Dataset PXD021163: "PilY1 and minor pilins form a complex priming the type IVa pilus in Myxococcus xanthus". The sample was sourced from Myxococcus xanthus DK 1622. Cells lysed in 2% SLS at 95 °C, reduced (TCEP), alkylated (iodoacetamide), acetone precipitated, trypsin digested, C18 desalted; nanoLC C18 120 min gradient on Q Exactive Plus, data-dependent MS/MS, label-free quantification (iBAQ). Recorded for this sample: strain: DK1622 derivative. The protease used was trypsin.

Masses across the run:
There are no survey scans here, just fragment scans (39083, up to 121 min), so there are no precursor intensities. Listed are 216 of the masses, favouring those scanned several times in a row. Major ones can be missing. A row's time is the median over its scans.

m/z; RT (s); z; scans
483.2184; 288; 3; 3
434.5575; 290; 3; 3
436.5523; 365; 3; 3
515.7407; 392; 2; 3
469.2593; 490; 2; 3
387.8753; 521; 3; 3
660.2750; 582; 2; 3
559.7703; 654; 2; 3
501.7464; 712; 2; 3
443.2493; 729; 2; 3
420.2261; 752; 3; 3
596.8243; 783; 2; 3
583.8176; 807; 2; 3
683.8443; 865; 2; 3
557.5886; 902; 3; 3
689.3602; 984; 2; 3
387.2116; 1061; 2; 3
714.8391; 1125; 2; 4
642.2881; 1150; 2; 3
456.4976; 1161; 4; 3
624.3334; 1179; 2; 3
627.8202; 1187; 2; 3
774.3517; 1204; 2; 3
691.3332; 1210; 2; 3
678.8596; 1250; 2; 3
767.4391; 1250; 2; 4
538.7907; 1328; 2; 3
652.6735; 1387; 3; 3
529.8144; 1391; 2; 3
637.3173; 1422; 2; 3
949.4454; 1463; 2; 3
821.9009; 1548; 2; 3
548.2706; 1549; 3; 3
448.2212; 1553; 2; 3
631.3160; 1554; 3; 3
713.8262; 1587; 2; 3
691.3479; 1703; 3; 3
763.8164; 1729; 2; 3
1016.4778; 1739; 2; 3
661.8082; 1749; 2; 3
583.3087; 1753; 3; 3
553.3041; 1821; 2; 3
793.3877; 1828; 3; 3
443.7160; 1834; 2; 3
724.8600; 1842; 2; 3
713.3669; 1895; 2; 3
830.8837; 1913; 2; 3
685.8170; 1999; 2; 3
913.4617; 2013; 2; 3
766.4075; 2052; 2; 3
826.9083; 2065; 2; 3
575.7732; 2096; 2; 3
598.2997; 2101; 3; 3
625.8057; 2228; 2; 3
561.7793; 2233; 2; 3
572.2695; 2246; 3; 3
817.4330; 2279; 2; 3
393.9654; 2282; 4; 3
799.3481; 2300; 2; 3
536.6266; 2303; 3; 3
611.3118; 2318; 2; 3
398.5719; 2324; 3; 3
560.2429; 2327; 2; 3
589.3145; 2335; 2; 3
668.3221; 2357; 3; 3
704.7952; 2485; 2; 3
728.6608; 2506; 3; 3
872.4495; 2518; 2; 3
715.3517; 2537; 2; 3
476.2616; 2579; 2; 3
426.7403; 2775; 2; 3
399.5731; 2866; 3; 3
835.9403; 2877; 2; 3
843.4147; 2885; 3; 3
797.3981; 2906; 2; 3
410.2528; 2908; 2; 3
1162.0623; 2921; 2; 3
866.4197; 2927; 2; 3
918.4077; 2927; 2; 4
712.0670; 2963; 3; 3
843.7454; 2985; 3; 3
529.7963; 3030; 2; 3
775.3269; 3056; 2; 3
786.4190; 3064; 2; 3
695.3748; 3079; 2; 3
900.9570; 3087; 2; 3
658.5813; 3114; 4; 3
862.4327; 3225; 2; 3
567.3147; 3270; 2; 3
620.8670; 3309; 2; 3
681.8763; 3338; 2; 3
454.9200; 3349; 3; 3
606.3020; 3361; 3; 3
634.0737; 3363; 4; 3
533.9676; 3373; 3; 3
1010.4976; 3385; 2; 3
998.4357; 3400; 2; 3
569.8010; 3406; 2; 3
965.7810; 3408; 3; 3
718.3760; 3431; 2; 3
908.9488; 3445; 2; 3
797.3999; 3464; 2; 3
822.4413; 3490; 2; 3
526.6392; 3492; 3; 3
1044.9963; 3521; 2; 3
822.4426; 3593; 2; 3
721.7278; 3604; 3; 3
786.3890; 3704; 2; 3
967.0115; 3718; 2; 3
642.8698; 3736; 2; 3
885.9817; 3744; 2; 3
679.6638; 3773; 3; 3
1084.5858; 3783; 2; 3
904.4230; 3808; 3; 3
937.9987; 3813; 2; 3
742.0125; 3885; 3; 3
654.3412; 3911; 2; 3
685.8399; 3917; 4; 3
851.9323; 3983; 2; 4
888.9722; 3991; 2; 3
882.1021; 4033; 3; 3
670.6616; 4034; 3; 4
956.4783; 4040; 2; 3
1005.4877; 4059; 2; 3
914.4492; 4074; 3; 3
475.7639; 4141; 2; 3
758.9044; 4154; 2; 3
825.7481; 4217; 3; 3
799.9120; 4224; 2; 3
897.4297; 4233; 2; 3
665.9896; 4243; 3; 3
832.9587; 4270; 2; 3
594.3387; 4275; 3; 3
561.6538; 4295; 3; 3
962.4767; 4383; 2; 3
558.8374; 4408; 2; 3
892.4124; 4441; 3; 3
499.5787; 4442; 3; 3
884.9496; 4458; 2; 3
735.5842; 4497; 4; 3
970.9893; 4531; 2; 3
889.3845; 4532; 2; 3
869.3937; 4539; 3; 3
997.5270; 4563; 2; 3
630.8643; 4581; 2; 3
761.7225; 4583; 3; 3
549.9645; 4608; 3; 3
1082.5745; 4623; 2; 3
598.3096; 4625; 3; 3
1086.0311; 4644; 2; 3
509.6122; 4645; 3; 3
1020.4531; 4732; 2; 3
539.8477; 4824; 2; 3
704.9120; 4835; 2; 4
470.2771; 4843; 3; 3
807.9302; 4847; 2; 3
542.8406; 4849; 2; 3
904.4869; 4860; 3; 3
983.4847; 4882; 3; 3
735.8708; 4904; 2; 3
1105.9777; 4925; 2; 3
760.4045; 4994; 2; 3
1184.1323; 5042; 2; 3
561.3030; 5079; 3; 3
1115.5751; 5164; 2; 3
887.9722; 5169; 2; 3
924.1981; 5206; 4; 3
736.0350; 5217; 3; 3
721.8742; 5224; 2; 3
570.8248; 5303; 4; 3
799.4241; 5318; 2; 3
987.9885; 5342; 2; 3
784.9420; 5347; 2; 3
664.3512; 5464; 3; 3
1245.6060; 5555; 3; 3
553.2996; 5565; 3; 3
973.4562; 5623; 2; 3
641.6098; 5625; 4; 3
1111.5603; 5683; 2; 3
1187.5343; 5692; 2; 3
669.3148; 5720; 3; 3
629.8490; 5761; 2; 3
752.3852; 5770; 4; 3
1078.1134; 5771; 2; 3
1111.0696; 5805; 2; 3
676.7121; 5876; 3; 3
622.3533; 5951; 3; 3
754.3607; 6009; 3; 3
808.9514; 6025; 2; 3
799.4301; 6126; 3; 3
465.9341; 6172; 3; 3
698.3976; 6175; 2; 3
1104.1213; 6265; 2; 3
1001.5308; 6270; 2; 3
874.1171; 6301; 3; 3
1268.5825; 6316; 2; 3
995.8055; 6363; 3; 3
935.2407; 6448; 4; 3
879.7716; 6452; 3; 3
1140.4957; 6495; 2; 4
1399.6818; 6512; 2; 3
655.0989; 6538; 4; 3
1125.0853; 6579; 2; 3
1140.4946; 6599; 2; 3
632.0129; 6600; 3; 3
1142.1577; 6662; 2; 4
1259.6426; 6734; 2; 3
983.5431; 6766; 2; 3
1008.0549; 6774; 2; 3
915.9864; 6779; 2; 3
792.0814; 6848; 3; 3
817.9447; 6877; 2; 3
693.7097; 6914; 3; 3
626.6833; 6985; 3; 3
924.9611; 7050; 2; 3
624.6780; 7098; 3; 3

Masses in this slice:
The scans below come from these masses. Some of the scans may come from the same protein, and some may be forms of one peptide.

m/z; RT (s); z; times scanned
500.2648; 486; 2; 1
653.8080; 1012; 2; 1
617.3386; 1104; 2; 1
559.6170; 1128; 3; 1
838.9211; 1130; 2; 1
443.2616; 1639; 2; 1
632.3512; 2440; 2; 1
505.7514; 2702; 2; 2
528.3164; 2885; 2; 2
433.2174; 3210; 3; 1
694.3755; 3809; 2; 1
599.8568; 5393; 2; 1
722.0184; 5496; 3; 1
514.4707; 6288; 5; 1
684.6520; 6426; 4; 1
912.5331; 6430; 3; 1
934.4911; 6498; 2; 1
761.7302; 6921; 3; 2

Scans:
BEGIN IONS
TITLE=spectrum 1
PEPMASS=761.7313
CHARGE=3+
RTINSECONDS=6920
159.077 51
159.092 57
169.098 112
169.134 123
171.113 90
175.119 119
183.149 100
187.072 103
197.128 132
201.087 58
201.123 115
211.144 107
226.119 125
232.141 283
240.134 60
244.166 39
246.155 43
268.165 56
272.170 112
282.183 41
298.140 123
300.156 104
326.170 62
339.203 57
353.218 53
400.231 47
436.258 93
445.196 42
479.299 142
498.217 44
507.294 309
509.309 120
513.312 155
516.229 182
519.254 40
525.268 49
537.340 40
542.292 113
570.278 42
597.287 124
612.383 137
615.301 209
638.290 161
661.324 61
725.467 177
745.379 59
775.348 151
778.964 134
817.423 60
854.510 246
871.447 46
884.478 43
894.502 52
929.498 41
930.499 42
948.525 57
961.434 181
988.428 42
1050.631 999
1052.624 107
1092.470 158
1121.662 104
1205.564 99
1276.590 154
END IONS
Sequences that fit:
* DALKNPAALLALMWHYAGDGR [99%]
Ions assigned: 232.14 (y2); 961.43 (y8); 638.29 (y6); 1092.47 (y9); 1276.59 (y11); 775.35 (y7); 175.12 (y1); 542.29 (b5); 300.16 (b3); 187.07 (b2); 1205.56 (y10); 240.13 (internal-PAA); 159.09 (imm W); 353.22 (internal-PAAL); 894.50 (b9); 159.08 (a2); 525.27 (b5-NH3); 871.45 (y16(2+)); 537.34 (internal-PAALLA)

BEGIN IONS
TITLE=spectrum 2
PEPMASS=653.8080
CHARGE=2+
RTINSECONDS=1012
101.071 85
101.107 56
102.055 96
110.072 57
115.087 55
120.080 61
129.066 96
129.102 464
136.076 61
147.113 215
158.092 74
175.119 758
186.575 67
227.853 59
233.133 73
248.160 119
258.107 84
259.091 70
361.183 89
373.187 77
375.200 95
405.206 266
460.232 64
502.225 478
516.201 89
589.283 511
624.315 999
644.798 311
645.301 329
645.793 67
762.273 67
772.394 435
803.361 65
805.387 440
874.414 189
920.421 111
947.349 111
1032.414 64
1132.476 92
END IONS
Sequences that fit:
* ETRN(deam)GMLEAER [99%]
Ions assigned: 175.12 (y1); 589.28 (y10(2+)); 502.23 (b4); 805.39 (y7); 645.30 (parent-NH3(2+)); 644.80 (parent-H2O(2+)); 920.42 (y8); 102.06 (a1); 375.20 (y3); 1132.48 (b10); 158.09 (y1-NH3); 803.36 (b7)

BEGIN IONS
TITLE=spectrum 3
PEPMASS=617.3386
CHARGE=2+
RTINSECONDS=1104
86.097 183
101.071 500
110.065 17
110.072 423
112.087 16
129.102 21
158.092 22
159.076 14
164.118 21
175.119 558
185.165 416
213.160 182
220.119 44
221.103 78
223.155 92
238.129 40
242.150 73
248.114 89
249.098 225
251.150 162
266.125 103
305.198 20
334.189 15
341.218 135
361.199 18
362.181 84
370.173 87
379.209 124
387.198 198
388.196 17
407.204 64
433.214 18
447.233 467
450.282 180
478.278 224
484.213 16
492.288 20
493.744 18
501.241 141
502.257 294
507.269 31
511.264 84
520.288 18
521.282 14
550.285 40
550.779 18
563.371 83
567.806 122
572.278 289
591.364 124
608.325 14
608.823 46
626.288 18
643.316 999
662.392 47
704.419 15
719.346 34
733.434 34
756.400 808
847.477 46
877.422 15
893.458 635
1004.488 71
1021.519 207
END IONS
Sequences that fit:
* VLQHLAANPDR [99%]
Ions assigned: 643.32 (y6); 756.40 (y7); 893.46 (y8); 175.12 (y1); 101.07 (imm Q); 447.23 (y8(2+)); 110.07 (imm H); 185.17 (a2); 502.26 (y9-H2O(2+)); 572.28 (y5); 478.28 (b4); 1021.52 (y9); 387.20 (y3); 86.10 (imm L/I); 213.16 (b2); 450.28 (a4); 251.15 (internal-HL); 501.24 (y4); 341.22 (b3); 379.21 (internal-LQH); 591.36 (b5); 567.81 (y10(2+)); 266.13 (internal-QH); 223.16 (internal-HL-CO); 370.17 (y3-NH3); 511.26 (y9(2+)); 242.15 (internal-LQ); 1004.49 (y9-NH3); 662.39 (b6); 847.48 (b8); 608.82 (parent-NH3(2+)); 238.13 (internal-QH-CO); 733.43 (b7); 158.09 (y1-NH3); 626.29 (y6-NH3); 112.09 (imm R-NH3); 484.21 (y4-NH3); 521.28 (b10-H2O(2+))

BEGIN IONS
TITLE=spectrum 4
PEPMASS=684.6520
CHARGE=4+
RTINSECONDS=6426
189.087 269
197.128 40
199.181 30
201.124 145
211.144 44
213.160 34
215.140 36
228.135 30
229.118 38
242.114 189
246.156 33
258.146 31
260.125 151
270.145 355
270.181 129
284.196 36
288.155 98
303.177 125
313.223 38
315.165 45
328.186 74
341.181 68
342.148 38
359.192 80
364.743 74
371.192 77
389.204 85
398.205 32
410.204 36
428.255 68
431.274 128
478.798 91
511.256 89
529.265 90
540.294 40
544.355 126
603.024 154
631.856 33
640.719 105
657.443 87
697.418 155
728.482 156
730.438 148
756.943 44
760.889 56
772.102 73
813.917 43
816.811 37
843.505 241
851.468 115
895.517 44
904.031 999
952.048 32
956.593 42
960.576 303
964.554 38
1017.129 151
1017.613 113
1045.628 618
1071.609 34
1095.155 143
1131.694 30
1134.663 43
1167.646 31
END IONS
Sequences that fit:
* TSVTSAVGLLPARLQGLDIDALLKGAR [99%]
Ions assigned: 904.03 (y17(2+)); 1045.63 (y20(2+)); 270.15 (b3-H2O); 960.58 (y18(2+)); 189.09 (b2); 843.51 (y8); 242.11 (internal-TSA-H2O); 728.48 (y7); 697.42 (y20(3+)); 603.02 (y17(3+)); 1017.13 (y19(2+)); 260.13 (internal-TSA); 730.44 (y21(3+)); 201.12 (internal-VT); 1095.16 (y21(2+)); 270.18 (internal-VGL); 431.27 (y4); 544.36 (y5); 303.18 (y3); 640.72 (y18(3+)); 288.16 (b3); 478.80 (y9(2+)); 529.27 (b6-H2O); 657.44 (y6); 389.20 (b4); 359.19 (internal-VTSA); 371.19 (b4-H2O); 364.74 (y7(2+)); 315.17 (internal-SAVG); 211.14 (internal-LP); 895.52 (y17-NH3(2+)); 956.59 (y9); 229.12 (internal-LD); 816.81 (y24(3+)); 284.20 (internal-GLL); 1071.61 (y10); 246.16 (y2); 952.05 (y18-NH3(2+)); 258.15 (internal-SAV); 228.14 (internal-AVG)

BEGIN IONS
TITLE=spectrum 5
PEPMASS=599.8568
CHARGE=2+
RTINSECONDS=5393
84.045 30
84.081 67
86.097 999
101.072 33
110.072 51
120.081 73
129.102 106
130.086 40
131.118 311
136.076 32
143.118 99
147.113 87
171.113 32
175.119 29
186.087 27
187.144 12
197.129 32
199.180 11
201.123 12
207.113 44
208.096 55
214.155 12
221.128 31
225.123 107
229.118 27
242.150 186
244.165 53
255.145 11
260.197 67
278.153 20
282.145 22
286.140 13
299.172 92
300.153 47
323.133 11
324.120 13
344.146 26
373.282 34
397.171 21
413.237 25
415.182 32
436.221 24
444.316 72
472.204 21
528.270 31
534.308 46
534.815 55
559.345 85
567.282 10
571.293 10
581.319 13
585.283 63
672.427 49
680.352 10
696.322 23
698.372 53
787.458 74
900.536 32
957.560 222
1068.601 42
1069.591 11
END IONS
Sequences that fit:
* LQGLDIDALLK [99%]
Ions assigned: 86.10 (imm L/I); 957.56 (y9); 242.15 (b2); 225.12 (b2-NH3); 129.10 (y1-H2O); 143.12 (internal-GL-CO); 299.17 (b3); 147.11 (y1); 559.35 (y5); 787.46 (y7); 444.32 (y4); 260.20 (y2); 84.08 (imm K-NH3); 672.43 (y6); 300.15 (internal-IDA); 534.31 (y10-H2O(2+)); 1068.60 (y10-NH3); 130.09 (y1-NH3); 373.28 (y3); 101.07 (imm Q); 171.11 (internal-GL); 900.54 (y8); 415.18 (internal-DIDA); 84.05 (imm Q-NH3); 229.12 (internal-LD); 186.09 (internal-QG); 344.15 (internal-DID); 413.24 (internal-IDAL); 282.15 (b3-NH3); 286.14 (internal-GLD); 201.12 (internal-LD-CO); 214.16 (a2)

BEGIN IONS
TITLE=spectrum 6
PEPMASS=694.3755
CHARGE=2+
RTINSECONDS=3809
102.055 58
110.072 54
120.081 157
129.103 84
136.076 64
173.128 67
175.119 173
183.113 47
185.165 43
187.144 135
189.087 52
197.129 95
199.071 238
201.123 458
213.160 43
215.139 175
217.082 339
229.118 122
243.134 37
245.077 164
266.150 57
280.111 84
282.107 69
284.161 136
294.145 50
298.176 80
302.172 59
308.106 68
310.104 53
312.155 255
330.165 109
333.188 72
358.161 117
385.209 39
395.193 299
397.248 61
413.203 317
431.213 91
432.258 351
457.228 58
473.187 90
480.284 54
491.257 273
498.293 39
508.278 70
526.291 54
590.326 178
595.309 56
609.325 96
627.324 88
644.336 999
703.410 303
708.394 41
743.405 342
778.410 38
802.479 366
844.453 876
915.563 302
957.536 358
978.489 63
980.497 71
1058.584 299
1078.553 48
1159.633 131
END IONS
Sequences that fit:
* ESLTLTVPDVSAR [99%]
Ions assigned: 644.34 (y6); 844.45 (y8); 201.12 (internal-SL); 957.54 (y9); 432.26 (y4); 743.41 (y7); 217.08 (b2); 413.20 (b4-H2O); 1058.58 (y10); 312.16 (b3-H2O); 199.07 (b2-H2O); 215.14 (internal-LT); 175.12 (y1); 187.14 (internal-LT-CO); 330.17 (b3); 197.13 (internal-VP); 431.21 (b4); 298.18 (internal-TVP); 333.19 (y3); 173.13 (internal-SL-CO); 302.17 (a3); 102.06 (a1); 526.29 (b5-H2O); 189.09 (a2); 183.11 (internal-SL-H2O)

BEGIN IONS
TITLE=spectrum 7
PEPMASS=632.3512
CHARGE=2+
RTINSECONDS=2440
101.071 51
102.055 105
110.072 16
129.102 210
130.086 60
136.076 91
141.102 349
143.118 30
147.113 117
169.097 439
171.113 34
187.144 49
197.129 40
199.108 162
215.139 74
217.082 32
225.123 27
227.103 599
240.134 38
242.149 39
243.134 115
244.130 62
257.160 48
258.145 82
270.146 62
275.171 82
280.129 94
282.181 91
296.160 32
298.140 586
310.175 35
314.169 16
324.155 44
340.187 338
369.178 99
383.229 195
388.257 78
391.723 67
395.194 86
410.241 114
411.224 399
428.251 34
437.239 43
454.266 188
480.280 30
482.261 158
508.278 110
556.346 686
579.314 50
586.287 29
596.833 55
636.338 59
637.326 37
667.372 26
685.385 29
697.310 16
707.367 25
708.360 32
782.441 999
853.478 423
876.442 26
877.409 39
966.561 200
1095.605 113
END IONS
Sequences that fit:
* APELAPEPALQK [99%]
Ions assigned: 782.44 (y7); 556.35 (y5); 227.10 (internal-PE); 298.14 (b3); 169.10 (b2); 853.48 (y8); 411.22 (b4); 141.10 (a2); 340.19 (internal-PEL); 129.10 (y1-H2O); 966.56 (y9); 383.23 (a4); 454.27 (a5); 199.11 (internal-PE-CO); 482.26 (b5); 147.11 (y1); 243.13 (internal-EL); 410.24 (internal-PALQ); 1095.61 (y10); 508.28 (internal-PELAP); 102.06 (imm E); 280.13 (b3-H2O); 282.18 (internal-LAP); 395.19 (internal-APEP); 275.17 (y2); 258.15 (y2-NH3); 388.26 (y3); 215.14 (internal-EL-CO); 391.72 (y7(2+)); 270.15 (a3); 130.09 (y1-NH3); 636.34 (internal-PEPALQ); 596.83 (y11(2+)); 101.07 (imm Q); 579.31 (b6); 257.16 (y2-H2O); 324.16 (internal-PEP); 242.15 (internal-LQ); 296.16 (internal-ELA-H2O); 708.36 (b7); 685.39 (y6); 225.12 (internal-EL-H2O); 667.37 (y6-H2O); 876.44 (b9); 314.17 (internal-ELA)

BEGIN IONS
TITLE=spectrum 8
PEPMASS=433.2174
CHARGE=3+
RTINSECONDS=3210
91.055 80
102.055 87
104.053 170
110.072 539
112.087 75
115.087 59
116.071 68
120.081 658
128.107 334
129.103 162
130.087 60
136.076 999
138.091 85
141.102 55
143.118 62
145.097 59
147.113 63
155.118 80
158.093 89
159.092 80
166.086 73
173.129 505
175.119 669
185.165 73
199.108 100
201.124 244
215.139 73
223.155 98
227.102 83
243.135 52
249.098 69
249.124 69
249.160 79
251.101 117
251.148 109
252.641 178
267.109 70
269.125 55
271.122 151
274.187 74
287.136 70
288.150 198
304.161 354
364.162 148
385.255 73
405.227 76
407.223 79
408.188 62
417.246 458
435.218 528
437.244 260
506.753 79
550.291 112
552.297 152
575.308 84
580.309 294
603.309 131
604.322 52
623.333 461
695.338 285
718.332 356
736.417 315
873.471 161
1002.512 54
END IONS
Sequences that fit:
* MRFPADYLER [99%]
Ions assigned: 136.08 (imm Y); 175.12 (y1); 120.08 (imm F); 435.22 (b3); 417.25 (y3); 718.33 (b6); 304.16 (y2); 580.31 (y4); 695.34 (y5); 288.15 (b2); 104.05 (imm M); 271.12 (b2-NH3); 603.31 (b5); 158.09 (y1-NH3); 102.06 (imm E); 407.22 (a3); 112.09 (imm R-NH3); 215.14 (internal-LE-CO); 287.14 (y2-NH3); 243.14 (internal-LE)
Probably mixed in: VTPEHLAFMVR, 3+, precursor 433.90. Ions: 201.12 (b2); 274.19 (y2); 405.23 (y3); 552.30 (y4); 623.33 (y5); 736.42 (y6); 873.47 (y7)

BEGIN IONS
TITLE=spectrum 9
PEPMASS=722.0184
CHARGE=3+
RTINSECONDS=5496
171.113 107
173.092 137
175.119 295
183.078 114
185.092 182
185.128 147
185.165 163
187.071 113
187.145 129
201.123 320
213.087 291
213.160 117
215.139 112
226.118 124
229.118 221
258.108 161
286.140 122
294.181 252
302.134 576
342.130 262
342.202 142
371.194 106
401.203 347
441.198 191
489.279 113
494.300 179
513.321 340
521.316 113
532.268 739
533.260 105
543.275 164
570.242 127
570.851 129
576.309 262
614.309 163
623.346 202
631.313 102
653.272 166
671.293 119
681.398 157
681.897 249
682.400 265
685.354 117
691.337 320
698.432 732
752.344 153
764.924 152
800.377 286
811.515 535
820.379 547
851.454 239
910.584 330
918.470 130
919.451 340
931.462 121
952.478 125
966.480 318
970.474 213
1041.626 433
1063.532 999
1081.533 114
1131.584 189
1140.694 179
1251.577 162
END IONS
Sequences that fit:
* TAEQLAADIGMPDEVETVFK [99%]
Ions assigned: 1063.53 (y9); 532.27 (y9(2+)); 302.13 (b3); 966.48 (y8); 800.38 (b8); 342.13 (internal-PDE); 294.18 (y2); 851.45 (y7); 970.47 (b10); 623.35 (y5); 441.20 (internal-PDEV); 494.30 (y4); 543.28 (b5); 614.31 (b6); 1251.58 (y11); 258.11 (internal-AAD); 173.09 (b2); 570.24 (internal-PDEVE); 952.48 (b10-H2O); 286.14 (internal-DIG); 671.29 (internal-PDEVET); 685.35 (b7); 371.19 (internal-EQL)

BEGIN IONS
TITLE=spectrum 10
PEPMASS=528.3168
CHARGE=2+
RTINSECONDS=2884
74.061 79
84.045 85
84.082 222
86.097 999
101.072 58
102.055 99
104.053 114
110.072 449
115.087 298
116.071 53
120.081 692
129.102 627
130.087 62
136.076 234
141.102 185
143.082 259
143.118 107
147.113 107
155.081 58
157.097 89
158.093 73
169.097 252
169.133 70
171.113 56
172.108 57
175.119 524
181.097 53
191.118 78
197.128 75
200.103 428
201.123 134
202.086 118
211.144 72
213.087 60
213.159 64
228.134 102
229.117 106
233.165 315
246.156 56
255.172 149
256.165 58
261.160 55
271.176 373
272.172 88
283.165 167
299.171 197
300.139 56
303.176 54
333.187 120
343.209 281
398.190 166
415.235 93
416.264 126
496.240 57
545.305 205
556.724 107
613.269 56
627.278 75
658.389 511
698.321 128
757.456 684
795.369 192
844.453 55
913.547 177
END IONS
Sequences that fit:
* AAGVVLELQR [99%]
Ions assigned: 86.10 (imm L/I); 757.46 (y6); 175.12 (y1); 658.39 (y5); 200.10 (b3); 271.18 (a4); 115.09 (a2); 143.08 (b2); 545.31 (y4); 299.17 (b4); 913.55 (y8); 416.26 (y3); 228.13 (internal-AGV); 102.06 (imm E); 84.05 (imm E-H2O); 158.09 (y1-NH3); 256.17 (internal-GVV); 101.07 (imm Q); 172.11 (a3); 303.18 (y2)

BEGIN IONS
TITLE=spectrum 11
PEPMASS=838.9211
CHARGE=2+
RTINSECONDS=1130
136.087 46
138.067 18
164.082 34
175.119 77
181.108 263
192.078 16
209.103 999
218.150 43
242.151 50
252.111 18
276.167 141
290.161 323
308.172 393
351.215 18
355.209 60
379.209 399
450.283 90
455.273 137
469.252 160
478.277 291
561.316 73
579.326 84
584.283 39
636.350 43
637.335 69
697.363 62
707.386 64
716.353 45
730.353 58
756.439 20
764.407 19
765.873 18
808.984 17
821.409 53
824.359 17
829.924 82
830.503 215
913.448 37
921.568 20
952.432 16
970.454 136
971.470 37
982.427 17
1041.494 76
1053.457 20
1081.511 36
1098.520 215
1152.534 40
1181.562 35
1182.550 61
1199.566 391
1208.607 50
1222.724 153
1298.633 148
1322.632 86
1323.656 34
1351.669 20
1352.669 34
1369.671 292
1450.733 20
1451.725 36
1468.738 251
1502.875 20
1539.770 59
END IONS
Sequences that fit:
* HAVAVTGAGSELDNHAK [99%]
Ions assigned: 209.10 (b2); 379.21 (b4); 308.17 (b3); 1199.57 (y12); 290.16 (b3-H2O); 1369.67 (y14); 478.28 (b5); 181.11 (a2); 1468.74 (y15); 1098.52 (y11); 469.25 (y4); 1298.63 (y13); 970.45 (y9); 450.28 (a5); 1322.63 (b14); 579.33 (b6); 829.92 (parent-H2O(2+)); 1041.49 (y10); 561.32 (b6-H2O); 707.39 (b8); 697.36 (y6); 1182.55 (y12-NH3); 355.21 (y3); 1539.77 (y16); 730.35 (b15(2+)); 242.15 (internal-AVA); 636.35 (b7); 218.15 (y2); 584.28 (y5); 913.45 (y8); 1451.73 (y15-NH3); 1181.56 (y12-H2O); 1450.73 (y15-H2O); 1351.67 (y14-H2O); 764.41 (b9); 765.87 (b16(2+)); 351.22 (a4); 252.11 (internal-NH)

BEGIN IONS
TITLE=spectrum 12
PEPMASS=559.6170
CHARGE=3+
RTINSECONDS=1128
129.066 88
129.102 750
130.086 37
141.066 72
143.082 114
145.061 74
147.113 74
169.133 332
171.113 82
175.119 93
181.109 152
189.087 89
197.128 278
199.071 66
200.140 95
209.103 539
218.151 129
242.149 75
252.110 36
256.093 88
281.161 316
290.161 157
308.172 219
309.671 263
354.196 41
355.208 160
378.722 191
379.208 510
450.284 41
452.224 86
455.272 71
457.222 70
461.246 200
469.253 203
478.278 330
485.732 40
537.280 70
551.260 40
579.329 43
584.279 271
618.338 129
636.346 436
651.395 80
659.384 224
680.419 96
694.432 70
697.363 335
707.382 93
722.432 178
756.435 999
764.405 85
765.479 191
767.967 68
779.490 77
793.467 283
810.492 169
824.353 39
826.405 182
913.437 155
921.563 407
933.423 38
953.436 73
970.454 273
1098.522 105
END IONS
Same neutral mass as scan 11, in a different charge state and at about the same time. The peaks in common include that scan's y2, y3, y4, y5, y6, y8, y9 and y11.
Sequences that fit:
* HAVAVTGAGSELDNHAK [99%]
Ions assigned: 129.10 (y1-H2O); 209.10 (b2); 379.21 (b4); 636.35 (b7); 697.36 (y6); 478.28 (b5); 281.16 (b6-H2O(2+)); 970.45 (y9); 584.28 (y5); 309.67 (b7-H2O(2+)); 308.17 (b3); 469.25 (y4); 826.41 (y7); 355.21 (y3); 913.44 (y8); 181.11 (a2); 218.15 (y2); 618.34 (b7-H2O); 1098.52 (y11); 200.14 (y2-H2O); 707.38 (b8); 129.07 (internal-GA); 452.22 (y4-NH3); 764.41 (b9); 171.11 (internal-AV); 145.06 (internal-GS); 147.11 (y1); 953.44 (y9-NH3); 457.22 (y8(2+)); 579.33 (b6); 450.28 (a5); 354.20 (b8(2+)); 485.73 (y9(2+)); 130.09 (y1-NH3); 252.11 (internal-NH)
Probably mixed in: AAVGRPVAAKPVVSQAR, 3+, precursor 559.67. Ions: 143.08 (b2); 175.12 (y1); 242.15 (b3); 455.27 (b5); 461.25 (y4); 651.40 (b7); 659.38 (y6); 722.43 (b8); 756.44 (y7); 793.47 (b9); 921.56 (b10)

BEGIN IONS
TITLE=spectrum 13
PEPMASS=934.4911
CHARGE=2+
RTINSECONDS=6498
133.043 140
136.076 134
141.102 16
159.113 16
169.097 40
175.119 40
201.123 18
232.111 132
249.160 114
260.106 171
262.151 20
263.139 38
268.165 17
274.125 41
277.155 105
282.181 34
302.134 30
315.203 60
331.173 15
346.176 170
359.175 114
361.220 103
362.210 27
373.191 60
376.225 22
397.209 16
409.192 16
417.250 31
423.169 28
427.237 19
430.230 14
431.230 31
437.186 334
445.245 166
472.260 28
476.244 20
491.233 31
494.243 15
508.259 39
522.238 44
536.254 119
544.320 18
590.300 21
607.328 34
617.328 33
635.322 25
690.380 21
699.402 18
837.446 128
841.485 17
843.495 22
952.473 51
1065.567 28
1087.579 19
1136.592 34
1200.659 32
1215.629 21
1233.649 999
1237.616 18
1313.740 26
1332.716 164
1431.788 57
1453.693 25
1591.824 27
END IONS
Sequences that fit:
* YLC(cam)VVPALDFTLDVSR [90%]
Ions assigned: 1233.65 (y11); 437.19 (b3); 260.11 (internal-C(cam)V); 1332.72 (y12); 133.04 (imm C(cam)); 136.08 (imm Y); 232.11 (internal-C(cam)V-CO); 837.45 (y7); 536.25 (b4); 359.18 (internal-C(cam)VV); 249.16 (a2); 277.16 (b2); 361.22 (y3); 373.19 (internal-LC(cam)V); 1431.79 (y13); 952.47 (y8); 274.13 (internal-LC(cam)); 169.10 (internal-PA); 175.12 (y1); 508.26 (a4); 607.33 (a5); 1136.59 (y10); 282.18 (internal-PAL); 617.33 (y11(2+)); 302.13 (internal-DVS); 472.26 (internal-LC(cam)VV); 1065.57 (y9); 362.21 (internal-FTL); 1591.82 (y14); 635.32 (b5); 1215.63 (y11-H2O); 690.38 (y6); 476.24 (y4); 262.15 (y2); 268.17 (internal-VPA); 409.19 (a3); 141.10 (internal-PA-CO); 397.21 (internal-PALD)

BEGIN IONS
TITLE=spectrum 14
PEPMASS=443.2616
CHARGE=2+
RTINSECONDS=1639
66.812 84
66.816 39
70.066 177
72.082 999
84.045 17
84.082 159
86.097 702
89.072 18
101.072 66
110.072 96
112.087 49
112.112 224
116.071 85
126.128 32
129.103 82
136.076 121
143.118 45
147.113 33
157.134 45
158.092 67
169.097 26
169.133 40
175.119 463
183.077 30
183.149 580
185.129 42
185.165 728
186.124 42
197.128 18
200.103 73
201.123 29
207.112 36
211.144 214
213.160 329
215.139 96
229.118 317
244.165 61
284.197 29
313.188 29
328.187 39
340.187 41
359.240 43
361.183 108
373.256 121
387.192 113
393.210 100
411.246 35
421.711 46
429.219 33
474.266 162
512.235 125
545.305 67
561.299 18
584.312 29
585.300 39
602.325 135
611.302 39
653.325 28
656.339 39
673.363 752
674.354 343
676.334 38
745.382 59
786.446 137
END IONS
Sequences that fit:
* VLAQLGER [99%]
Ions assigned: 72.08 (imm V); 673.36 (y6); 185.17 (a2); 86.10 (imm L/I); 175.12 (y1); 213.16 (b2); 474.27 (y4); 786.45 (y7); 602.33 (y5); 361.18 (y3); 200.10 (internal-AQ); 158.09 (y1-NH3); 101.07 (imm Q); 112.09 (imm R-NH3); 157.13 (internal-LA-CO); 185.13 (internal-LA); 656.34 (y6-NH3); 585.30 (y5-NH3); 313.19 (internal-LAQ); 284.20 (b3); 584.31 (y5-H2O); 84.05 (imm E-H2O)

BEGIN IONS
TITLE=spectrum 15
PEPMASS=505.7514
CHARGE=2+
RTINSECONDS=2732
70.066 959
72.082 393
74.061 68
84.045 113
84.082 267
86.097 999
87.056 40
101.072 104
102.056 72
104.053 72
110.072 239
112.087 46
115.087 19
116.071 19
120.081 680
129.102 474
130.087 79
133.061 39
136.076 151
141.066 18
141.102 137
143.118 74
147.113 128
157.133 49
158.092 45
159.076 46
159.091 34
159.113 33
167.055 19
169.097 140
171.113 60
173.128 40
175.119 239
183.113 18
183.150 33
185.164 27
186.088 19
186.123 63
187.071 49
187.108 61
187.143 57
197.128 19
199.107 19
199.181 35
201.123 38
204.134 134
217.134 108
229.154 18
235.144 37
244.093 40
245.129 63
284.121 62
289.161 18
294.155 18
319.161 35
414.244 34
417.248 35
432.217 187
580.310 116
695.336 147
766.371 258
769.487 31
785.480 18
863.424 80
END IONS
Compared with scan 8, this peptide measures about 287.14 Da lighter. The peaks in common include scan 8's y1, y3, y4 and y5.
Sequences that fit:
* FPADYLER [99%]
Ions assigned: 86.10 (imm L/I); 70.07 (imm P); 120.08 (imm F); 766.37 (y6); 175.12 (y1); 432.22 (y7(2+)); 136.08 (imm Y); 695.34 (y5); 169.10 (internal-PA); 141.10 (internal-PA-CO); 580.31 (y4); 84.05 (imm E-H2O); 217.13 (a2); 863.42 (y7); 102.06 (imm E); 245.13 (b2); 187.07 (internal-AD); 159.08 (internal-AD-CO); 112.09 (imm R-NH3); 158.09 (y1-NH3); 417.25 (y3)

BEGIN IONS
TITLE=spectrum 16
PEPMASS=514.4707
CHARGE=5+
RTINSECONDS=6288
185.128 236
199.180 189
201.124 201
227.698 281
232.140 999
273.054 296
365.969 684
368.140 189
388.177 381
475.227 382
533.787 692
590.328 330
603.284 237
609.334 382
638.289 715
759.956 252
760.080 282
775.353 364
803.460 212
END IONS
Compared with scan 1, the neutral mass is about 285.15 Da heavier. Shared peaks include that scan's y2, y6 and y7.
Sequences that fit:
* ERDALKNPAALLALMWHYAGDGR [90%]
Ions assigned: 232.14 (y2); 638.29 (y6); 533.79 (b10(2+)); 475.23 (y5); 388.18 (y7(2+)); 775.35 (y7); 590.33 (b11(2+)); 603.28 (y10(2+)); 185.13 (internal-AL)

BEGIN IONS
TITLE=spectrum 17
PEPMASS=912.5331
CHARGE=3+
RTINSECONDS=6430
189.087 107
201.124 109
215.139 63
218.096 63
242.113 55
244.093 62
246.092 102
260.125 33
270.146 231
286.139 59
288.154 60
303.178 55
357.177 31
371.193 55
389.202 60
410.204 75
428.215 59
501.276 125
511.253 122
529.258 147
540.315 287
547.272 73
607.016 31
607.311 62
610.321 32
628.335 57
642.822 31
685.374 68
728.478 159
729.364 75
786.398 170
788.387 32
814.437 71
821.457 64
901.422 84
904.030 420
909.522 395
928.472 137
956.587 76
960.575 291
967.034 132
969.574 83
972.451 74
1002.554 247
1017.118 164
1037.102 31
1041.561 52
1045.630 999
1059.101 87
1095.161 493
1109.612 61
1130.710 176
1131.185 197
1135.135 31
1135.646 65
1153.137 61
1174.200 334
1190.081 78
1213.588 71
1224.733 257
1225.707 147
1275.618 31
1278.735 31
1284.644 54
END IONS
Same neutral mass as scan 4, at another charge and at about the same time. The peaks in common include that scan's y3, y7, y9, y17(2+), y18(2+), y19(2+), y20(2+) and y21(2+).
Sequences that fit:
* TSVTSAVGLLPARLQGLDIDALLKGAR [90%]
Ions assigned: 1045.63 (y20(2+)); 1095.16 (y21(2+)); 904.03 (y17(2+)); 1174.20 (y23(2+)); 960.58 (y18(2+)); 1224.73 (y24(2+)); 270.15 (b3-H2O); 1017.12 (y19(2+)); 728.48 (y7); 529.26 (b6-H2O); 201.12 (internal-VT); 189.09 (b2); 956.59 (y9); 547.27 (b6); 288.15 (b3); 389.20 (b4); 286.14 (internal-GLD); 628.34 (b7-H2O); 371.19 (b4-H2O); 303.18 (y3); 242.11 (internal-TSA-H2O); 260.13 (internal-TSA); 1037.10 (y20-NH3(2+))

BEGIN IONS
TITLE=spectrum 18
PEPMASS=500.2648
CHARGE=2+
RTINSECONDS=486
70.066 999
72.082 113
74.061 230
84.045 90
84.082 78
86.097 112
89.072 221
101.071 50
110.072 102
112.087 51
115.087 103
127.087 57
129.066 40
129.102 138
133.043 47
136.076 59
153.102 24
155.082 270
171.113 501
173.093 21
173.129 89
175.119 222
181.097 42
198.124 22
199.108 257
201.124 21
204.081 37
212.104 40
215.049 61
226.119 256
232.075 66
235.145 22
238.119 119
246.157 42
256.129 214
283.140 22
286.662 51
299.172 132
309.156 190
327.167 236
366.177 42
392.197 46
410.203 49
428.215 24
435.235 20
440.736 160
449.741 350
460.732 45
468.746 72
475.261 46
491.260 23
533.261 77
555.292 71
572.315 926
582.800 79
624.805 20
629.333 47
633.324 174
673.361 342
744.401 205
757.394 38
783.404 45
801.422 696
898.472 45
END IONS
Sequences that fit:
* TPGATPTQAR [99%]
Ions assigned: 70.07 (imm P); 572.32 (y5); 801.42 (y8); 171.11 (a2); 449.74 (y9(2+)); 673.36 (y6); 155.08 (internal-PG); 199.11 (b2); 226.12 (internal-PGA); 327.17 (b4); 74.06 (a1); 175.12 (y1); 256.13 (b3); 744.40 (y7); 309.16 (b4-H2O); 440.74 (y9-H2O(2+)); 299.17 (a4); 238.12 (b3-H2O); 84.05 (imm Q-NH3); 555.29 (y5-NH3); 127.09 (internal-PG-CO); 286.66 (y5(2+)); 112.09 (imm R-NH3); 101.07 (imm Q); 410.20 (b5-H2O); 475.26 (y4); 898.47 (y9); 783.40 (y8-H2O); 181.10 (b2-H2O); 246.16 (y2); 129.07 (internal-GA); 428.22 (b5); 491.26 (parent-H2O(2+)); 173.09 (internal-AT)

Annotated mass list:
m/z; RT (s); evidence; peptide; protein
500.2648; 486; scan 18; TPGATPTQAR; pgi
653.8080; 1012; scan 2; ETRN(deam)GMLEAER; pgi
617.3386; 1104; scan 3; VLQHLAANPDR; pgi
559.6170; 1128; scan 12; HAVAVTGAGSELDNHAK; pgi
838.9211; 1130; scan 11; HAVAVTGAGSELDNHAK; pgi
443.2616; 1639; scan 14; VLAQLGER; pgi
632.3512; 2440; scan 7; APELAPEPALQK; pgi
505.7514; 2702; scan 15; FPADYLER; pgi
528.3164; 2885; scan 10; AAGVVLELQR; pgi
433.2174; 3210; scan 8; MRFPADYLER; pgi
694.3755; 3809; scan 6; ESLTLTVPDVSAR; pgi
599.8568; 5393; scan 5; LQGLDIDALLK; pgi
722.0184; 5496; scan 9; TAEQLAADIGMPDEVETVFK; pgi
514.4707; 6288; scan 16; ERDALKNPAALLALMWHYAGDGR; pgi
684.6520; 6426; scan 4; TSVTSAVGLLPARLQGLDIDALLKGAR; pgi
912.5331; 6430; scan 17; TSVTSAVGLLPARLQGLDIDALLKGAR; pgi
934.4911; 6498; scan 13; YLC(cam)VVPALDFTLDVSR; pgi
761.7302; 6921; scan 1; DALKNPAALLALMWHYAGDGR; pgi

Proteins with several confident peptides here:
- Scans 1, 2, 3, 4, 5, 6, 7, 8, 9, 10, 11, 12, 13, 14, 15, 16, 17 and 18: 16 peptides of Glucose-6-phosphate isomerase (pgi, Q1CX51). These scans cover residues 13-38, 74-85, 159-166, 183-193, 205-221, 239-265, 273-295, 409-421, 457-466, 481-511 and 516-525 of its 529 residues.